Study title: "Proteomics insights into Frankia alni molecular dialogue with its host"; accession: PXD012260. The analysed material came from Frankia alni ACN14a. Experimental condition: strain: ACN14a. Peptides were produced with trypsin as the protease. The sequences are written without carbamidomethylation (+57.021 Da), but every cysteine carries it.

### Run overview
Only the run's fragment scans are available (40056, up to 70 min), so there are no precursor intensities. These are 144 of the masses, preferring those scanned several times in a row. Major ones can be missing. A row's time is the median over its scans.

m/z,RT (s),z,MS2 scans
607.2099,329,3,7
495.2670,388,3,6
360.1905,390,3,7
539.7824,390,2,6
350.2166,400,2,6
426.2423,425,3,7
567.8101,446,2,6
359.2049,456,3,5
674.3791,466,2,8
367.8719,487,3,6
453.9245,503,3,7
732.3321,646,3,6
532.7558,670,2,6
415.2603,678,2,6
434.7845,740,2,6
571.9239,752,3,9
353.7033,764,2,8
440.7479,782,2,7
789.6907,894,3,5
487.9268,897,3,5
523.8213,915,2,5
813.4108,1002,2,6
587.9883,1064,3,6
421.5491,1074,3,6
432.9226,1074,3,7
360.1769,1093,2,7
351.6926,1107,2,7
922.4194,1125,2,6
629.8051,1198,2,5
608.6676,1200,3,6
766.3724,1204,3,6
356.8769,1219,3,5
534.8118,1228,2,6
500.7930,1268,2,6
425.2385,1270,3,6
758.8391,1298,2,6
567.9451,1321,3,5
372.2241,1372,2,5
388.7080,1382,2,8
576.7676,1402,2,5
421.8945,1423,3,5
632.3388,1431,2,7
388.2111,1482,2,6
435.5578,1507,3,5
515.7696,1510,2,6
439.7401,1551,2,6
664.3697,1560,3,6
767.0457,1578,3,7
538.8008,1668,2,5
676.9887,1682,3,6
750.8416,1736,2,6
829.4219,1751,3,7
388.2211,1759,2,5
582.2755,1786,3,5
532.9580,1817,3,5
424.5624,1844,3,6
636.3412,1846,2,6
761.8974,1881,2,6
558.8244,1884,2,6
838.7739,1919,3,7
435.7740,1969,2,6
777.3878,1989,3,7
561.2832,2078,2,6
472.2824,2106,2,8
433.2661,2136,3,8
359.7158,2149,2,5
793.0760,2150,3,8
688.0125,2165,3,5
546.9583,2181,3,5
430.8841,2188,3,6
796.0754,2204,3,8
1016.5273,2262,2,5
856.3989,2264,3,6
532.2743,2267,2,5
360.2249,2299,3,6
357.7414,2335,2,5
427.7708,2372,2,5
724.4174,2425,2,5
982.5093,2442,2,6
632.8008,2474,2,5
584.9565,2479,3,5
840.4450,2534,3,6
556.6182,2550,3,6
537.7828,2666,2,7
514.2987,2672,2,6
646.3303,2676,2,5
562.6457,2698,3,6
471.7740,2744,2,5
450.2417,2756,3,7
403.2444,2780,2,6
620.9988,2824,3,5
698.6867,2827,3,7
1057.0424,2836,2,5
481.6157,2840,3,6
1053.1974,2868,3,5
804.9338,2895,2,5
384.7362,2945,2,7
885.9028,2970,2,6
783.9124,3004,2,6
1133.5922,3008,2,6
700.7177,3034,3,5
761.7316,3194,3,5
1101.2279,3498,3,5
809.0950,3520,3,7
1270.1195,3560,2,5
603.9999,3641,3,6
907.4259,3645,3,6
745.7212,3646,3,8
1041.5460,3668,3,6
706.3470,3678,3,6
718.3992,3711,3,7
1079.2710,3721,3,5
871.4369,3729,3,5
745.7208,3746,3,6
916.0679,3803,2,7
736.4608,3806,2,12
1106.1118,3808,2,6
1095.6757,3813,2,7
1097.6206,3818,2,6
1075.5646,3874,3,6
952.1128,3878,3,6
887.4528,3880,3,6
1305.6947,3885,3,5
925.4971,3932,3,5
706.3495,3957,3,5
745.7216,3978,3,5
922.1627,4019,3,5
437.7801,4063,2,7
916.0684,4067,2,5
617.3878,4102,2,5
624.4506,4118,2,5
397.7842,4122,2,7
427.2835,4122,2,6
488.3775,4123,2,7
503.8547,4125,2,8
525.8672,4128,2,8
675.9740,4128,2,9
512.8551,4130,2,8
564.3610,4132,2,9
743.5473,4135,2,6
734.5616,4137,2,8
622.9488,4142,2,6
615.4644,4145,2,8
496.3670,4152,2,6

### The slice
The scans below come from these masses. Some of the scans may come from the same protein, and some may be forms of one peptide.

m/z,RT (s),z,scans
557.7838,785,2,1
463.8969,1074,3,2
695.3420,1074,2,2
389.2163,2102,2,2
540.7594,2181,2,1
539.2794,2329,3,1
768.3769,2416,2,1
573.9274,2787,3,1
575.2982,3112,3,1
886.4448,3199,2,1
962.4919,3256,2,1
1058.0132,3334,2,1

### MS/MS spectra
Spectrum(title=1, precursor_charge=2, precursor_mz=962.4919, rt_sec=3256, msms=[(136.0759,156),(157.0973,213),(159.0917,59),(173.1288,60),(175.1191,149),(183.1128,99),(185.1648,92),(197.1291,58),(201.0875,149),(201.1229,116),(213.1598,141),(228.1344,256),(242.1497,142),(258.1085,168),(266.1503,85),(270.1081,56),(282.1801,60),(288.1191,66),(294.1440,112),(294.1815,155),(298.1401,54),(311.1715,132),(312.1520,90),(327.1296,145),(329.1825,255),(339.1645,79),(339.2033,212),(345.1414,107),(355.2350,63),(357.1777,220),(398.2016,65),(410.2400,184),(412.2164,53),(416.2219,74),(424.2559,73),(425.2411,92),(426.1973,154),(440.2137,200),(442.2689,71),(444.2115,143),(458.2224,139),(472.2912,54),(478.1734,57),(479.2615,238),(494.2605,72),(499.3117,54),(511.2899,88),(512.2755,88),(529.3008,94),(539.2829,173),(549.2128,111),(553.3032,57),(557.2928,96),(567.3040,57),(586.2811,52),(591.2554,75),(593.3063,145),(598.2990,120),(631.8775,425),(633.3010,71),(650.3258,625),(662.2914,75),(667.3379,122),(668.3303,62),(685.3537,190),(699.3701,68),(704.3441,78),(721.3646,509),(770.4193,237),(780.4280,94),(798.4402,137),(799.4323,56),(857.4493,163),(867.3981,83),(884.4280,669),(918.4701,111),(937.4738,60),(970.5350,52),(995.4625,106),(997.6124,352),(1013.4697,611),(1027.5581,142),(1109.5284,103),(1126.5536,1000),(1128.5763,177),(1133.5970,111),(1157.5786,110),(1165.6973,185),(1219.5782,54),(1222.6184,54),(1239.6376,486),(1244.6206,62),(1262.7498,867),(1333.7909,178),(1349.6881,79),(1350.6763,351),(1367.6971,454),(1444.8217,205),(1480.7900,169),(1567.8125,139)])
Best match: VGAESIQILEYAGNGQFK
Conf.: high
Peak identities: 136.0759 [immonium Y] | 157.0973 [b2] | 173.1288 [int(SI-CO)] | 183.1128 [int(SI-H2O)] | 201.0875 [int(AE)] | 201.1229 [int(SI)] | 228.1344 [b3] | 242.1497 [int(IQ)] | 258.1085 [int(GAE)] | 270.1081 [int(AES-H2O)] | 288.1191 [int(AES)] | 294.1815 [y2] | 329.1825 [a4] | 339.1645 [b4-H2O] | 345.1414 [int(GAES)] | 355.2350 [int(IQI)] | 357.1777 [b4] | 426.1973 [b5-H2O] | 442.2689 [int(SIQI)] | 444.2115 [b5] | 458.2224 [int(ESIQ)] | 479.2615 [y4] | 529.3008 [a6] | 539.2829 [b6-H2O] | 557.2928 [b6] | 593.3063 [y5] | 633.3010 [y6-NH3] | 650.3258 [y6] | 667.3379 [b7-H2O] | 668.3303 [b7-NH3] | 685.3537 [b7] | 704.3441 [y7-NH3] | 721.3646 [y7] | 780.4280 [b8-H2O] | 798.4402 [b8] | 867.3981 [y8-NH3] | 884.4280 [y8] | 995.4625 [y9-H2O] | 1013.4697 [y9] | 1109.5284 [y10-NH3] | 1126.5536 [y10] | 1222.6184 [y11-NH3] | 1239.6376 [y11] | 1349.6881 [y12-H2O] | 1350.6763 [y12-NH3] | 1367.6971 [y12] | 1480.7900 [y13] | 1567.8125 [y14]

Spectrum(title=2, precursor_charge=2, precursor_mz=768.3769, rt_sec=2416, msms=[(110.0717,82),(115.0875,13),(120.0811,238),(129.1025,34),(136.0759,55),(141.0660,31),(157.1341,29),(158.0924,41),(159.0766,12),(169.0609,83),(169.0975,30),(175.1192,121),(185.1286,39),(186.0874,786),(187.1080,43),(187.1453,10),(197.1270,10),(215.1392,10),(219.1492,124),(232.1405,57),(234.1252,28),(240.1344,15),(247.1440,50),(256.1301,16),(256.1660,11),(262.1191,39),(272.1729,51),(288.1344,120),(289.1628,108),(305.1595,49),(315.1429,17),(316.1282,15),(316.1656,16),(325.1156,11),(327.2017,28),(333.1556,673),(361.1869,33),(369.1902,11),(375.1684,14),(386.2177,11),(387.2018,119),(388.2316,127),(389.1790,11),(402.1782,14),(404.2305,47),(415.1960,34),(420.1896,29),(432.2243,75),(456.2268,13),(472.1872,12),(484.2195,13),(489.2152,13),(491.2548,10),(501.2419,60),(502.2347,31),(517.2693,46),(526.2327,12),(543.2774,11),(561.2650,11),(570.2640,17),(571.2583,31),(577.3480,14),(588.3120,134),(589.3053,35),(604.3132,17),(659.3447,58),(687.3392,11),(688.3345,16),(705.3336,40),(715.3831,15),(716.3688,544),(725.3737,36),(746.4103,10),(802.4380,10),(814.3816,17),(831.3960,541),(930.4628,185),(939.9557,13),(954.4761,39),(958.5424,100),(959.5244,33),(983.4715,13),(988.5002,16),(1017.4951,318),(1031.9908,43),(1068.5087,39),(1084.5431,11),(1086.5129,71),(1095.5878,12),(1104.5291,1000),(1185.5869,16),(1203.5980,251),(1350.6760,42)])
Best match: ANFVSSVDGAAEVGGR
Conf.: high
Peak identities: 120.0811 [immonium F] | 158.0924 [a2] | 169.0609 [b2-NH3] | 169.0975 [int(VS-H2O)] | 175.1192 [y1] | 186.0874 [b2] | 187.1080 [int(VS)] | 219.1492 [int(FV-CO)] | 232.1405 [y2] | 234.1252 [int(NF-CO)] | 247.1440 [int(FV)] | 262.1191 [int(NF)] | 289.1628 [y3] | 305.1595 [a3] | 315.1429 [b3-H2O] | 316.1282 [b3-NH3] | 333.1556 [b3] | 361.1869 [int(NFV)] | 388.2316 [y4] | 404.2305 [a4] | 415.1960 [b4-NH3] | 432.2243 [b4] | 501.2419 [b5-H2O] | 502.2347 [b5-NH3] | 517.2693 [y5] | 588.3120 [y6] | 659.3447 [y7] | 688.3345 [b7-NH3] | 716.3688 [y8] | 831.3960 [y9] | 930.4628 [y10] | 1017.4951 [y11] | 1086.5129 [y12-H2O] | 1104.5291 [y12] | 1185.5869 [y13-H2O] | 1203.5980 [y13] | 1350.6760 [y14]

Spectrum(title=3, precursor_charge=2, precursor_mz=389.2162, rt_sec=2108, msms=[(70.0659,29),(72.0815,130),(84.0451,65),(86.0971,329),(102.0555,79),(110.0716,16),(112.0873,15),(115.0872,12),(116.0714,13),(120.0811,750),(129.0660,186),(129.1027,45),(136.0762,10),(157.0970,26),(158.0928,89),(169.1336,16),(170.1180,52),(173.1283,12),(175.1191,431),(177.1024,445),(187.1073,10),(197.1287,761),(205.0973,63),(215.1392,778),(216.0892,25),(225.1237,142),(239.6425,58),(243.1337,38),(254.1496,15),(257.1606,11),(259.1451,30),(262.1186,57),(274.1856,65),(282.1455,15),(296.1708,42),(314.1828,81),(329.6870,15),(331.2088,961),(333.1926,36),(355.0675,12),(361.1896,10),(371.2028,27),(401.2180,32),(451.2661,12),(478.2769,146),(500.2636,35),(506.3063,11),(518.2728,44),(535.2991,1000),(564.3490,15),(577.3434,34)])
Best match: EIGFGVR
Conf.: high
Peak identities: 72.0815 [immonium V] | 84.0451 [immonium E-H2O] | 86.0971 [immonium L/I] | 102.0555 [a1] | 112.0873 [immonium R-NH3] | 120.0811 [immonium F] | 129.1027 [int(GV-CO)] | 157.0970 [int(GV)] | 158.0928 [y1-NH3] | 175.1191 [y1] | 177.1024 [int(GF-CO)] | 205.0973 [int(GF)] | 215.1392 [a2] | 225.1237 [b2-H2O] | 239.6425 [y4++] | 243.1337 [b2] | 257.1606 [y2-NH3] | 262.1186 [int(GFG)] | 274.1856 [y2] | 282.1455 [b3-H2O] | 314.1828 [y3-NH3] | 331.2088 [y3] | 361.1896 [int(GFGV)] | 478.2769 [y4] | 518.2728 [y5-NH3] | 535.2991 [y5]

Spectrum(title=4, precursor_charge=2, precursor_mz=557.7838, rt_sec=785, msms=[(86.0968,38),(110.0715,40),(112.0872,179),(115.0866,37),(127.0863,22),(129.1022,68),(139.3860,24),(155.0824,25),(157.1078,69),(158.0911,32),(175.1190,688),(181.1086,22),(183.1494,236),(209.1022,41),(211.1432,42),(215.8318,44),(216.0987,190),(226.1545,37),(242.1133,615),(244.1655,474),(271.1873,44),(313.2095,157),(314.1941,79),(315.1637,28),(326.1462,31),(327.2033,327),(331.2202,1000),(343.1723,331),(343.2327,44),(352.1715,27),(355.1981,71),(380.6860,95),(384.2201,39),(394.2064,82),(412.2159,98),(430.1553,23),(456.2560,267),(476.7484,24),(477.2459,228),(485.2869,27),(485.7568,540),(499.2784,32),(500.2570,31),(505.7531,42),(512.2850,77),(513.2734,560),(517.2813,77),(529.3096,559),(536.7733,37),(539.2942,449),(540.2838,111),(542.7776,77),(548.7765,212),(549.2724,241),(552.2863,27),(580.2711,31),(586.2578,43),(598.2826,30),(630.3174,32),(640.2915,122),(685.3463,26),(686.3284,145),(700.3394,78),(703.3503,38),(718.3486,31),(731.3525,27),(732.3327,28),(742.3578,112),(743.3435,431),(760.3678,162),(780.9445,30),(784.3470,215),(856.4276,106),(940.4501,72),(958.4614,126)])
Best match: SGPLGGEADRR
Conf.: high
Peak identities: 86.0968 [immonium L/I] | 112.0872 [immonium R-NH3] | 127.0863 [int(GP-CO)] | 155.0824 [int(GP)] | 157.1078 [y1-H2O] | 158.0911 [y1-NH3] | 175.1190 [y1] | 183.1494 [int(PL-CO)] | 211.1432 [int(PL)] | 242.1133 [b3] | 313.2095 [y2-H2O] | 314.1941 [y2-NH3] | 327.2033 [a4] | 331.2202 [y2] | 343.1723 [y6-H2O++] | 355.1981 [b4] | 380.6860 [y7++] | 394.2064 [b5-H2O] | 412.2159 [b5] | 476.7484 [y9-H2O++] | 477.2459 [y9-NH3++] | 485.7568 [y9++] | 499.2784 [y4-H2O] | 500.2570 [y4-NH3] | 505.7531 [y10-NH3++] | 517.2813 [y4] | 548.7765 [p-H2O++] | 549.2724 [p-NH3++] | 580.2711 [b7-H2O] | 598.2826 [b7] | 685.3463 [y6-H2O] | 686.3284 [y6-NH3] | 703.3503 [y6] | 742.3578 [y7-H2O] | 743.3435 [y7-NH3] | 760.3678 [y7] | 784.3470 [b9] | 856.4276 [y8-NH3] | 940.4501 [b10]

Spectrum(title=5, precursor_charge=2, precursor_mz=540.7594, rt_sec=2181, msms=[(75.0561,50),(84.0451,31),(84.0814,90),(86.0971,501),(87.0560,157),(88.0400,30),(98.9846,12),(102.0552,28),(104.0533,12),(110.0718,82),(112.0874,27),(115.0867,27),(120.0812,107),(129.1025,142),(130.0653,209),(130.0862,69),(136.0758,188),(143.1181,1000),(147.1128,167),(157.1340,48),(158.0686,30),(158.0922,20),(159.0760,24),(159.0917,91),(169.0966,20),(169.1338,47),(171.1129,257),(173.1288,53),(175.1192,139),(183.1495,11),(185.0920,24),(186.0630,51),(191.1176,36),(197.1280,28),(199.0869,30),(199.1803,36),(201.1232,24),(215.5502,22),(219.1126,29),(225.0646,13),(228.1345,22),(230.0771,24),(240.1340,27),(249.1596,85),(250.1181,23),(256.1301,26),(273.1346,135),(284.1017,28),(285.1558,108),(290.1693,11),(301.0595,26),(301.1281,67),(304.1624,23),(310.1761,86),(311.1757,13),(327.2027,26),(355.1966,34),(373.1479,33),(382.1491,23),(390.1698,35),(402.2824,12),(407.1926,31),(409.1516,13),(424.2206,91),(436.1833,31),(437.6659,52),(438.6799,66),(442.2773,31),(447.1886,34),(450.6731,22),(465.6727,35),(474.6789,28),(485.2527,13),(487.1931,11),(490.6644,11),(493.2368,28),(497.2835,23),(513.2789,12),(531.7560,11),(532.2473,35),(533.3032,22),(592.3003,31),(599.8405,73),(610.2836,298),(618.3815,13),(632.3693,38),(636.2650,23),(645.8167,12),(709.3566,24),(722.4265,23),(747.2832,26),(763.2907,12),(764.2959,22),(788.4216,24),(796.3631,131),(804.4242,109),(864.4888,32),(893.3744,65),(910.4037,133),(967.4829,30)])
Best match: GINWADNYK
Conf.: high
Peak identities: 84.0814 [immonium K-NH3] | 86.0971 [immonium L/I] | 87.0560 [immonium N] | 88.0400 [immonium D] | 129.1025 [y1-H2O] | 130.0862 [y1-NH3] | 136.0758 [immonium Y] | 143.1181 [a2] | 147.1128 [y1] | 159.0917 [immonium W] | 171.1129 [b2] | 228.1345 [int(IN)] | 230.0771 [int(DN)] | 273.1346 [int(NW-CO)] | 285.1558 [b3] | 301.1281 [int(NW)] | 310.1761 [y2] | 373.1479 [int(WAD)] | 390.1698 [y6-NH3++] | 407.1926 [y3-NH3] | 424.2206 [y3] | 447.1886 [y7-NH3++] | 485.2527 [int(INWA)] | 487.1931 [int(NWAD)] | 531.7560 [p-H2O++] | 532.2473 [p-NH3++] | 610.2836 [y5] | 796.3631 [y6] | 893.3744 [y7-NH3] | 910.4037 [y7]
Another precursor seems to contribute: IYGDVSGLTR/2 at m/z 540.79, with 175.1192 [y1] | 533.3032 [y5] | 632.3693 [y6] | 804.4242 [y8] | 967.4829 [y9]

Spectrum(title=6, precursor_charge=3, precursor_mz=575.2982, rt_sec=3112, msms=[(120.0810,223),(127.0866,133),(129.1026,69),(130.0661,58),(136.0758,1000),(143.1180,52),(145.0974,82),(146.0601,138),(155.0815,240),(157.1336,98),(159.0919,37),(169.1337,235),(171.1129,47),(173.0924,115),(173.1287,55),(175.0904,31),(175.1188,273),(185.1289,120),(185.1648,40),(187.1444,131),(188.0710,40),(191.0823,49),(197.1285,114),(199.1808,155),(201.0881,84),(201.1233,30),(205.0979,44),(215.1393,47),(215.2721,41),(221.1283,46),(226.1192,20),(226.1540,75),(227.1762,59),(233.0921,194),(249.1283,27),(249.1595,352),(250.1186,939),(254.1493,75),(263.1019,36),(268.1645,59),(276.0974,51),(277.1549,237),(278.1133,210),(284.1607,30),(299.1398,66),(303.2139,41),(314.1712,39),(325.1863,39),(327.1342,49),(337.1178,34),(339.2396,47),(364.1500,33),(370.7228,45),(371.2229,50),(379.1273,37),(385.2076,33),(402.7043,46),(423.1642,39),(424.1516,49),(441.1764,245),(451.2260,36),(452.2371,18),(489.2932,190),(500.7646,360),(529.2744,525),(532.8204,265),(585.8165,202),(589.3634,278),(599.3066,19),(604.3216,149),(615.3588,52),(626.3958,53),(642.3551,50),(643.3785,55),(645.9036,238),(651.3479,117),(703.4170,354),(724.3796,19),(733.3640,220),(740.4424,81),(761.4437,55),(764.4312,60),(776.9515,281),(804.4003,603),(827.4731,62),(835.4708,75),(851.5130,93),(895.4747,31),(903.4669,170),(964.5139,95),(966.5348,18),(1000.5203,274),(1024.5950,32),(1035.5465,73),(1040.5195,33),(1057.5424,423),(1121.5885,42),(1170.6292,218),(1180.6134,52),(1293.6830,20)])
Best match: NYYLLGPVAEDWKR
Conf.: high
Peak identities: 127.0866 [int(GP-CO)] | 136.0758 [immonium Y] | 143.1180 [int(LG-CO)] | 155.0815 [int(GP)] | 159.0919 [immonium W] | 169.1337 [int(PV-CO)] | 171.1129 [int(LG)] | 173.0924 [int(AE-CO)] | 175.1188 [y1] | 197.1285 [int(PV)] | 199.1808 [int(LL-CO)] | 201.0881 [int(AE)] | 227.1762 [int(LL)] | 249.1595 [int(YL-CO)] | 250.1186 [a2] | 254.1493 [int(GPV)] | 268.1645 [int(LGP)] | 277.1549 [int(YL)] | 278.1133 [b2] | 299.1398 [int(YY-CO)] | 303.2139 [y2] | 325.1863 [int(GPVA)] | 327.1342 [int(YY)] | 402.7043 [y6++] | 423.1642 [b3-H2O] | 424.1516 [b3-NH3] | 441.1764 [b3] | 452.2371 [y7++] | 489.2932 [y3] | 500.7646 [y8++] | 529.2744 [y9++] | 585.8165 [y10++] | 604.3216 [y4] | 642.3551 [y11++] | 733.3640 [y5] | 804.4003 [y6] | 903.4669 [y7] | 1000.5203 [y8] | 1040.5195 [y9-NH3] | 1057.5424 [y9] | 1170.6292 [y10]

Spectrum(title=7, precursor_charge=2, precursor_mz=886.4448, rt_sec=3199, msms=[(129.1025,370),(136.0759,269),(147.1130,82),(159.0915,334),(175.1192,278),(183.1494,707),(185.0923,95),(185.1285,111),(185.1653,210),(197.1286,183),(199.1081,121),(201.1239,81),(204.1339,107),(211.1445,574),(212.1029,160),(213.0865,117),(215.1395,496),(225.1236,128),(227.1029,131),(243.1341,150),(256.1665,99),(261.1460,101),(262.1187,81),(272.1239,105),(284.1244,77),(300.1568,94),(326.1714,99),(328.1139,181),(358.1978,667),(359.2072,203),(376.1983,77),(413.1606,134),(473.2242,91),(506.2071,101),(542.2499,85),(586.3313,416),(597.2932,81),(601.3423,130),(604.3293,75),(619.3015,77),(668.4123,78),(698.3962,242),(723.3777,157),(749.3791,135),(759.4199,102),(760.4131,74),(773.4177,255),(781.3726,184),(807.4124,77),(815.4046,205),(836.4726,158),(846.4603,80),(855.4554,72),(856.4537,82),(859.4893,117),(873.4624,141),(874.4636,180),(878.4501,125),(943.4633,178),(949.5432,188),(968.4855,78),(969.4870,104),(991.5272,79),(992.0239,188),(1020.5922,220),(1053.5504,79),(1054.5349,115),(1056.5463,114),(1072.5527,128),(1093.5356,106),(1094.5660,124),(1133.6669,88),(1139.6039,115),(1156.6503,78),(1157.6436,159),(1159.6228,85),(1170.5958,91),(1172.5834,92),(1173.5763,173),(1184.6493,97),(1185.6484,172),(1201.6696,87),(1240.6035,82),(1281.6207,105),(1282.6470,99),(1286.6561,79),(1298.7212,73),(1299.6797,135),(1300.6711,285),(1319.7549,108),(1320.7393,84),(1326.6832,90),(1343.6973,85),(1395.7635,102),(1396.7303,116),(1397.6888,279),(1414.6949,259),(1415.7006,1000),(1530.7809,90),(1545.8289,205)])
Best match: EIGFGVRNPTIDDPIE
Conf.: high
Peak identities: 215.1395 [a2] | 225.1236 [b2-H2O] | 243.1341 [b2] | 261.1460 [y2] | 300.1568 [b3] | 358.1978 [y3] | 473.2242 [y4] | 759.4199 [b7] | 855.4554 [b8-H2O] | 873.4624 [b8] | 1053.5504 [b10-H2O] | 1054.5349 [b10-NH3] | 1156.6503 [a11] | 1184.6493 [b11] | 1282.6470 [b12-NH3] | 1299.6797 [b12] | 1397.6888 [b13-NH3] | 1414.6949 [b13]

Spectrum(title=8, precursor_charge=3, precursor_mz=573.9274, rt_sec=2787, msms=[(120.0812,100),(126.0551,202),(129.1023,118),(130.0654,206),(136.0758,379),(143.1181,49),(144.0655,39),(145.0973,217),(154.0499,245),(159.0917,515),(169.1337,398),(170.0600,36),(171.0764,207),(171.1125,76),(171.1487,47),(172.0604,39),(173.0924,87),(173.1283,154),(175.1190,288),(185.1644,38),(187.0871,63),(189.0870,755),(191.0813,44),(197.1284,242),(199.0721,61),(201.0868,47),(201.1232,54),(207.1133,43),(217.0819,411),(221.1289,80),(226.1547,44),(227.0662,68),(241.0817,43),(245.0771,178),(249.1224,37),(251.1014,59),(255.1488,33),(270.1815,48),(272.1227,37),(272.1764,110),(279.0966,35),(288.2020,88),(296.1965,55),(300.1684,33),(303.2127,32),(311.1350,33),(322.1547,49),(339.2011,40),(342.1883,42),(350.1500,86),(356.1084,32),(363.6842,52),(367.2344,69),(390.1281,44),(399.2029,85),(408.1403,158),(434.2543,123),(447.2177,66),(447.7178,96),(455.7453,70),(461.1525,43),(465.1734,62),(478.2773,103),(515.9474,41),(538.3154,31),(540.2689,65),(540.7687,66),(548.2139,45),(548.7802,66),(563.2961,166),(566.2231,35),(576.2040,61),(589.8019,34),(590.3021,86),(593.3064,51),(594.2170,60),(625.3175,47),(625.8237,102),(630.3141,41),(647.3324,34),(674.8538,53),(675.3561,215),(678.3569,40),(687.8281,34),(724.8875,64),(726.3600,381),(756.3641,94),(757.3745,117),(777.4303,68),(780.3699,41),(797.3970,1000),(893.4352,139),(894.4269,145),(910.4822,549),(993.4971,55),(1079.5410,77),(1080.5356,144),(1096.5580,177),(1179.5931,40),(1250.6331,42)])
Best match: SEEDYWIAYEMKR
Conf.: high
Peak identities: 136.0758 [immonium Y] | 159.0917 [immonium W] | 175.1190 [y1] | 189.0870 [a2] | 199.0721 [b2-H2O] | 217.0819 [b2] | 227.0662 [int(ED-H2O)] | 245.0771 [int(ED)] | 251.1014 [int(DY-CO)] | 272.1764 [int(WI-CO)] | 279.0966 [int(DY)] | 300.1684 [int(WI)] | 303.2127 [y2] | 322.1547 [int(YW-CO)] | 350.1500 [int(YW)] | 363.6842 [y5++] | 390.1281 [int(EDY-H2O)] | 399.2029 [y6++] | 408.1403 [int(EDY)] | 434.2543 [y3] | 455.7453 [y7++] | 461.1525 [b4] | 465.1734 [int(DYW)] | 540.2689 [y8-NH3++] | 540.7687 [y8-NH3++ isotope] | 548.7802 [y8++] | 563.2961 [y4] | 594.2170 [int(EDYW)] | 630.3141 [y9++] | 687.8281 [y10++] | 726.3600 [y5] | 780.3699 [y6-NH3] | 797.3970 [y6] | 910.4822 [y7] | 1079.5410 [y8-NH3] | 1096.5580 [y8]

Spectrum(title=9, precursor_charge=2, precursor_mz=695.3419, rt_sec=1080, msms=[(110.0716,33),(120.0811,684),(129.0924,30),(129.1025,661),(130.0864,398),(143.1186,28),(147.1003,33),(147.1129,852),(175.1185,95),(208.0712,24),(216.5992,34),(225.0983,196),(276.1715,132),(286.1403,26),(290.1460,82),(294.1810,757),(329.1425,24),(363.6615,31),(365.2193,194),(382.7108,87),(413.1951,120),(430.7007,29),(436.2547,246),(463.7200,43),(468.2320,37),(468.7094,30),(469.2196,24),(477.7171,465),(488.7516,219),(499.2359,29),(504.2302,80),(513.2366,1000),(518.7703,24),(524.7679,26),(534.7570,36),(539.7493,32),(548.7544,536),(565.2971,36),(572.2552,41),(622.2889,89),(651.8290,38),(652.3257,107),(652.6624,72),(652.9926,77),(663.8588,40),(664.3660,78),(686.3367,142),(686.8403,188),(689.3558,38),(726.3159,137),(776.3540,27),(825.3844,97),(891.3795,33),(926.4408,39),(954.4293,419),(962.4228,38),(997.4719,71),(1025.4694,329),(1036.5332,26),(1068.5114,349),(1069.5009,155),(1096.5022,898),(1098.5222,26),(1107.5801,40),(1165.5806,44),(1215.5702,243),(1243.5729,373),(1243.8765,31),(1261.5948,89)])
Best match: SHSREEVEAAFK
Conf.: high
Peak identities: 110.0716 [immonium H] | 120.0811 [immonium F] | 129.1025 [y1-H2O] | 130.0864 [y1-NH3] | 147.1129 [y1] | 225.0983 [b2] | 276.1715 [y2-H2O] | 294.1810 [y2] | 363.6615 [b6++] | 365.2193 [y3] | 413.1951 [b7++] | 436.2547 [y4] | 468.2320 [b4] | 468.7094 [b8-H2O++] | 477.7171 [b8++] | 504.2302 [b9-H2O++] | 513.2366 [b9++] | 539.7493 [b10-H2O++] | 548.7544 [b10++] | 565.2971 [y5] | 622.2889 [b11++] | 651.8290 [y11++] | 664.3660 [y6] | 686.3367 [p-H2O++] | 686.8403 [p-H2O++ isotope] | 726.3159 [b6] | 825.3844 [b7] | 954.4293 [b8] | 997.4719 [a9] | 1025.4694 [b9] | 1068.5114 [a10] | 1096.5022 [b10] | 1165.5806 [y10] | 1215.5702 [a11] | 1243.5729 [b11]
Another precursor seems to contribute: AVDAAADASGDEAAR/2 at m/z 695.31, with 175.1185 [y1] | 286.1403 [b3] | 776.3540 [y8] | 891.3795 [y9] | 962.4228 [y10]

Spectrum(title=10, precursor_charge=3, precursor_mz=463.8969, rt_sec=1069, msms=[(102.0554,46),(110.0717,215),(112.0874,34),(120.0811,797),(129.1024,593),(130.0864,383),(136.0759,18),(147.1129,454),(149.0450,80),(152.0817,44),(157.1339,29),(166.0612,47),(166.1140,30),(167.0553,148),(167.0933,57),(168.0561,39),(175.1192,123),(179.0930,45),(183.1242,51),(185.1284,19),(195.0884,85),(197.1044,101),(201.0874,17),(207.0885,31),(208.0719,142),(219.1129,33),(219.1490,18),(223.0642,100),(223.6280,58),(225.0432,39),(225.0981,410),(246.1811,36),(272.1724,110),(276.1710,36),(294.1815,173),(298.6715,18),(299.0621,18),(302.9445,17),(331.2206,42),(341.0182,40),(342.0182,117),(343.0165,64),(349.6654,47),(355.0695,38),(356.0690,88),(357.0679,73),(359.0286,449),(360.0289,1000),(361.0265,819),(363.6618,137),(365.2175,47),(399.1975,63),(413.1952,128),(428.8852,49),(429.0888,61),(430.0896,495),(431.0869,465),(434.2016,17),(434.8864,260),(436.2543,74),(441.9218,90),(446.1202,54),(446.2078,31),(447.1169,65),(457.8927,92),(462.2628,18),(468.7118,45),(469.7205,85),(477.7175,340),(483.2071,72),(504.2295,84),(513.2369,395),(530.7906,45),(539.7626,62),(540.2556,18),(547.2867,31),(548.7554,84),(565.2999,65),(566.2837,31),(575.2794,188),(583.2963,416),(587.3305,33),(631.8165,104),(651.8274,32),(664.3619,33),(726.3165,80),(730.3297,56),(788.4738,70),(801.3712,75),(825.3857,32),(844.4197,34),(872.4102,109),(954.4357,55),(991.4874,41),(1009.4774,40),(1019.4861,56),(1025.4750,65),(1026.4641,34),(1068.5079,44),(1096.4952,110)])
Same neutral mass as scan 9, in a different charge state and at about the same time. The peaks in common include that scan's b10++, y1, y2, y3, y4, y5, y6 and y11++.
Best match: SHSREEVEAAFK
Conf.: high
Peak identities: 102.0554 [immonium E] | 110.0717 [immonium H] | 112.0874 [immonium R-NH3] | 120.0811 [immonium F] | 129.1024 [y1-H2O] | 130.0864 [y1-NH3] | 147.1129 [y1] | 197.1044 [a2] | 207.0885 [b2-H2O] | 225.0981 [b2] | 276.1710 [y2-H2O] | 294.1815 [y2] | 363.6618 [b6++] | 365.2175 [y3] | 413.1952 [b7++] | 434.8864 [y11+++] | 436.2543 [y4] | 457.8927 [p-H2O+++] | 468.7118 [b8-H2O++] | 477.7175 [b8++] | 504.2295 [b9-H2O++] | 513.2369 [b9++] | 547.2867 [y5-H2O] | 548.7554 [b10++] | 565.2999 [y5] | 583.2963 [y10++] | 651.8274 [y11++] | 664.3619 [y6] | 726.3165 [b6] | 825.3857 [b7] | 954.4357 [b8] | 1068.5079 [a10] | 1096.4952 [b10]

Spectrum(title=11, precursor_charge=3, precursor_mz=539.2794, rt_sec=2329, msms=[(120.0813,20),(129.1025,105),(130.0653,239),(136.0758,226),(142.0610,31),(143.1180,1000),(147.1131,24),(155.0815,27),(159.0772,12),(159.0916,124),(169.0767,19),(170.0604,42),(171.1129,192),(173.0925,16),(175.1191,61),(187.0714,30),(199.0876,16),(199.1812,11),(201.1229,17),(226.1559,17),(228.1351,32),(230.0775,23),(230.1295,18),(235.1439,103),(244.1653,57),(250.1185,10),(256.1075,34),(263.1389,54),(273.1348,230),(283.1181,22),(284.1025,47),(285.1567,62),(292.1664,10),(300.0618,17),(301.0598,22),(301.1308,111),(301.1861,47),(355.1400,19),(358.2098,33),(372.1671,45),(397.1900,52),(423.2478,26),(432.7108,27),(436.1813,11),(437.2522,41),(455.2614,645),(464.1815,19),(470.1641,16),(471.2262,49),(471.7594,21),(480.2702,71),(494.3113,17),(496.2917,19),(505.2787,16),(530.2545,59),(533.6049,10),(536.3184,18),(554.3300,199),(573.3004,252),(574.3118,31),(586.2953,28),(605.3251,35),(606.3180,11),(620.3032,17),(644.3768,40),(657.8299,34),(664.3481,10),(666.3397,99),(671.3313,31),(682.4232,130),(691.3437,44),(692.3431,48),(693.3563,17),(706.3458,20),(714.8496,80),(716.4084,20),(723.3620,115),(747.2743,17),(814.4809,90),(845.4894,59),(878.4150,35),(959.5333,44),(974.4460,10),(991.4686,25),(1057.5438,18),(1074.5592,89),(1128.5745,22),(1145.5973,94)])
Against scan 5, the neutral mass is about 535.31 Da heavier. Recurring here: that scan's b2, b3 and y1. Moved by the same mass: scan 5's y2 to 845.4894 (y8 here), y3 to 959.5333 (y9 here), y5 to 1145.5973 (y11 here).
Best match: GINWADNYKVPGGPK
Conf.: high
Peak identities: 129.1025 [y1-H2O] | 136.0758 [immonium Y] | 143.1180 [a2] | 147.1131 [y1] | 155.0815 [int(PG)] | 159.0772 [int(AD-CO)] | 159.0916 [immonium W] | 171.1129 [b2] | 187.0714 [int(AD)] | 226.1559 [y2-H2O] | 228.1351 [y5++] | 230.0775 [int(DN)] | 244.1653 [y2] | 273.1348 [int(NW-CO)] | 285.1567 [b3] | 292.1664 [int(YK)] | 301.1308 [int(NW)] | 301.1861 [y3] | 358.2098 [y4] | 372.1671 [int(NWA)] | 423.2478 [y8++] | 455.2614 [y5] | 464.1815 [int(ADNY)] | 471.7594 [y9-NH3++] | 480.2702 [y9++] | 505.2787 [int(NYKV)] | 533.6049 [p-NH3+++] | 554.3300 [y6] | 573.3004 [y11++] | 657.8299 [y12-NH3++] | 666.3397 [y12++] | 682.4232 [y7] | 714.8496 [y13-NH3++] | 723.3620 [y13++] | 845.4894 [y8] | 959.5333 [y9] | 1074.5592 [y10] | 1128.5745 [y11-NH3] | 1145.5973 [y11]

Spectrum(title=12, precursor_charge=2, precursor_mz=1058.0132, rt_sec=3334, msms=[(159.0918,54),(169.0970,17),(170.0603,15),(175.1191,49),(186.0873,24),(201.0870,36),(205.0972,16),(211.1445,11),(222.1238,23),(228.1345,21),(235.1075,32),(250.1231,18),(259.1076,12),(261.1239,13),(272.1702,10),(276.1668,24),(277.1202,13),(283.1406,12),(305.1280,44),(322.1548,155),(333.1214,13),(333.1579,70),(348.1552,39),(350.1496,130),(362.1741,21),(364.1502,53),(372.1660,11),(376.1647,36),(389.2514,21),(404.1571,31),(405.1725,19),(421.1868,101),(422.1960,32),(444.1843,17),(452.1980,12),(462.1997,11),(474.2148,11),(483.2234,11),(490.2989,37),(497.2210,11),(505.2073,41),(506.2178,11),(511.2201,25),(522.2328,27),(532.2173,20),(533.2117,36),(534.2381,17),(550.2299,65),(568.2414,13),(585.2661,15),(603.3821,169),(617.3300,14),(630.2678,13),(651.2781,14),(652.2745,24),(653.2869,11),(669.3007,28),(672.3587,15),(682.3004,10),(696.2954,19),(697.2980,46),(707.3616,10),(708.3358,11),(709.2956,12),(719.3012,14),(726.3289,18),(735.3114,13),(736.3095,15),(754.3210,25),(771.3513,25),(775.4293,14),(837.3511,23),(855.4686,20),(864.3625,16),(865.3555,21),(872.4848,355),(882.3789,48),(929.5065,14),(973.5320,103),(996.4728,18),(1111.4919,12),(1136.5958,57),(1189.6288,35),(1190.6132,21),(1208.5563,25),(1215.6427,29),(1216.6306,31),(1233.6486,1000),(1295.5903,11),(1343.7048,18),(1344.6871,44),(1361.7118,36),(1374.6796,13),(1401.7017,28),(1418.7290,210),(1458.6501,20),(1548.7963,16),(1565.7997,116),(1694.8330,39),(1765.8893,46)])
Best match: WYAEFGQPYTPGDITLTR
Conf.: high
Peak identities: 159.0918 [immonium W] | 175.1191 [y1] | 186.0873 [int(GQ)] | 201.0870 [int(AE)] | 205.0972 [int(FG)] | 235.1075 [int(YA)] | 259.1076 [int(EF-H2O)] | 261.1239 [int(PY)] | 276.1668 [y2] | 277.1202 [int(EF)] | 283.1406 [int(GQP)] | 322.1548 [a2] | 333.1579 [int(FGQ)] | 348.1552 [int(AEF)] | 350.1496 [b2] | 362.1741 [int(PYT)] | 364.1502 [int(YAE)] | 389.2514 [y3] | 421.1868 [b3] | 462.1997 [int(EFGQ)] | 490.2989 [y4] | 511.2201 [int(YAEF)] | 522.2328 [a4] | 532.2173 [b4-H2O] | 550.2299 [b4] | 603.3821 [y5] | 617.3300 [y11++] | 669.3007 [a5] | 672.3587 [y12-H2O++] | 697.2980 [b5] | 726.3289 [a6] | 736.3095 [b6-H2O] | 754.3210 [b6] | 775.4293 [y7] | 864.3625 [b7-H2O] | 865.3555 [b7-NH3] | 872.4848 [y8] | 882.3789 [b7] | 973.5320 [y9] | 1136.5958 [y10] | 1215.6427 [y11-H2O] | 1216.6306 [y11-NH3] | 1233.6486 [y11] | 1343.7048 [y12-H2O] | 1344.6871 [y12-NH3] | 1361.7118 [y12] | 1401.7017 [y13-NH3] | 1418.7290 [y13] | 1565.7997 [y14] | 1694.8330 [y15] | 1765.8893 [y16]

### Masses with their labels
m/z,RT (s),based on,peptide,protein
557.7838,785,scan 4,SGPLGGEADRR,ribD
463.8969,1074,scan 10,SHSREEVEAAFK,SnoaL-like domain-containing protein (Q0RKD6)
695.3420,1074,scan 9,SHSREEVEAAFK,SnoaL-like domain-containing protein (Q0RKD6)
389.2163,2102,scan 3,EIGFGVR,SnoaL-like domain-containing protein (Q0RKD6)
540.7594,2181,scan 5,GINWADNYK,SnoaL-like domain-containing protein (Q0RKD6)
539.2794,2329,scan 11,GINWADNYKVPGGPK,SnoaL-like domain-containing protein (Q0RKD6)
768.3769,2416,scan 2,ANFVSSVDGAAEVGGR,ribD
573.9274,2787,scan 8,SEEDYWIAYEMKR,SnoaL-like domain-containing protein (Q0RKD6)
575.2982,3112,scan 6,NYYLLGPVAEDWKR,SnoaL-like domain-containing protein (Q0RKD6)
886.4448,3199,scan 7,EIGFGVRNPTIDDPIE,SnoaL-like domain-containing protein (Q0RKD6)
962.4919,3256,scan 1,VGAESIQILEYAGNGQFK,SnoaL-like domain-containing protein (Q0RKD6)
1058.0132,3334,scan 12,WYAEFGQPYTPGDITLTR,SnoaL-like domain-containing protein (Q0RKD6)

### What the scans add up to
- Scans 1, 3, 5, 6, 7, 8, 9, 10, 11 and 12: 9 peptides of SnoaL-like domain-containing protein (FRAAL3378, Q0RKD6). These scans cover residues 2-27, 85-130, 134-151 and 187-202 of its 202 residues.
- Scans 2 and 4: 2 peptides of 5-amino-6-(5-phosphoribosylamino)uracil reductase (Riboflavin biosynthesis protein ribD) (ribD, Q0RNX4). These scans cover residues 72-98 of its 282 residues.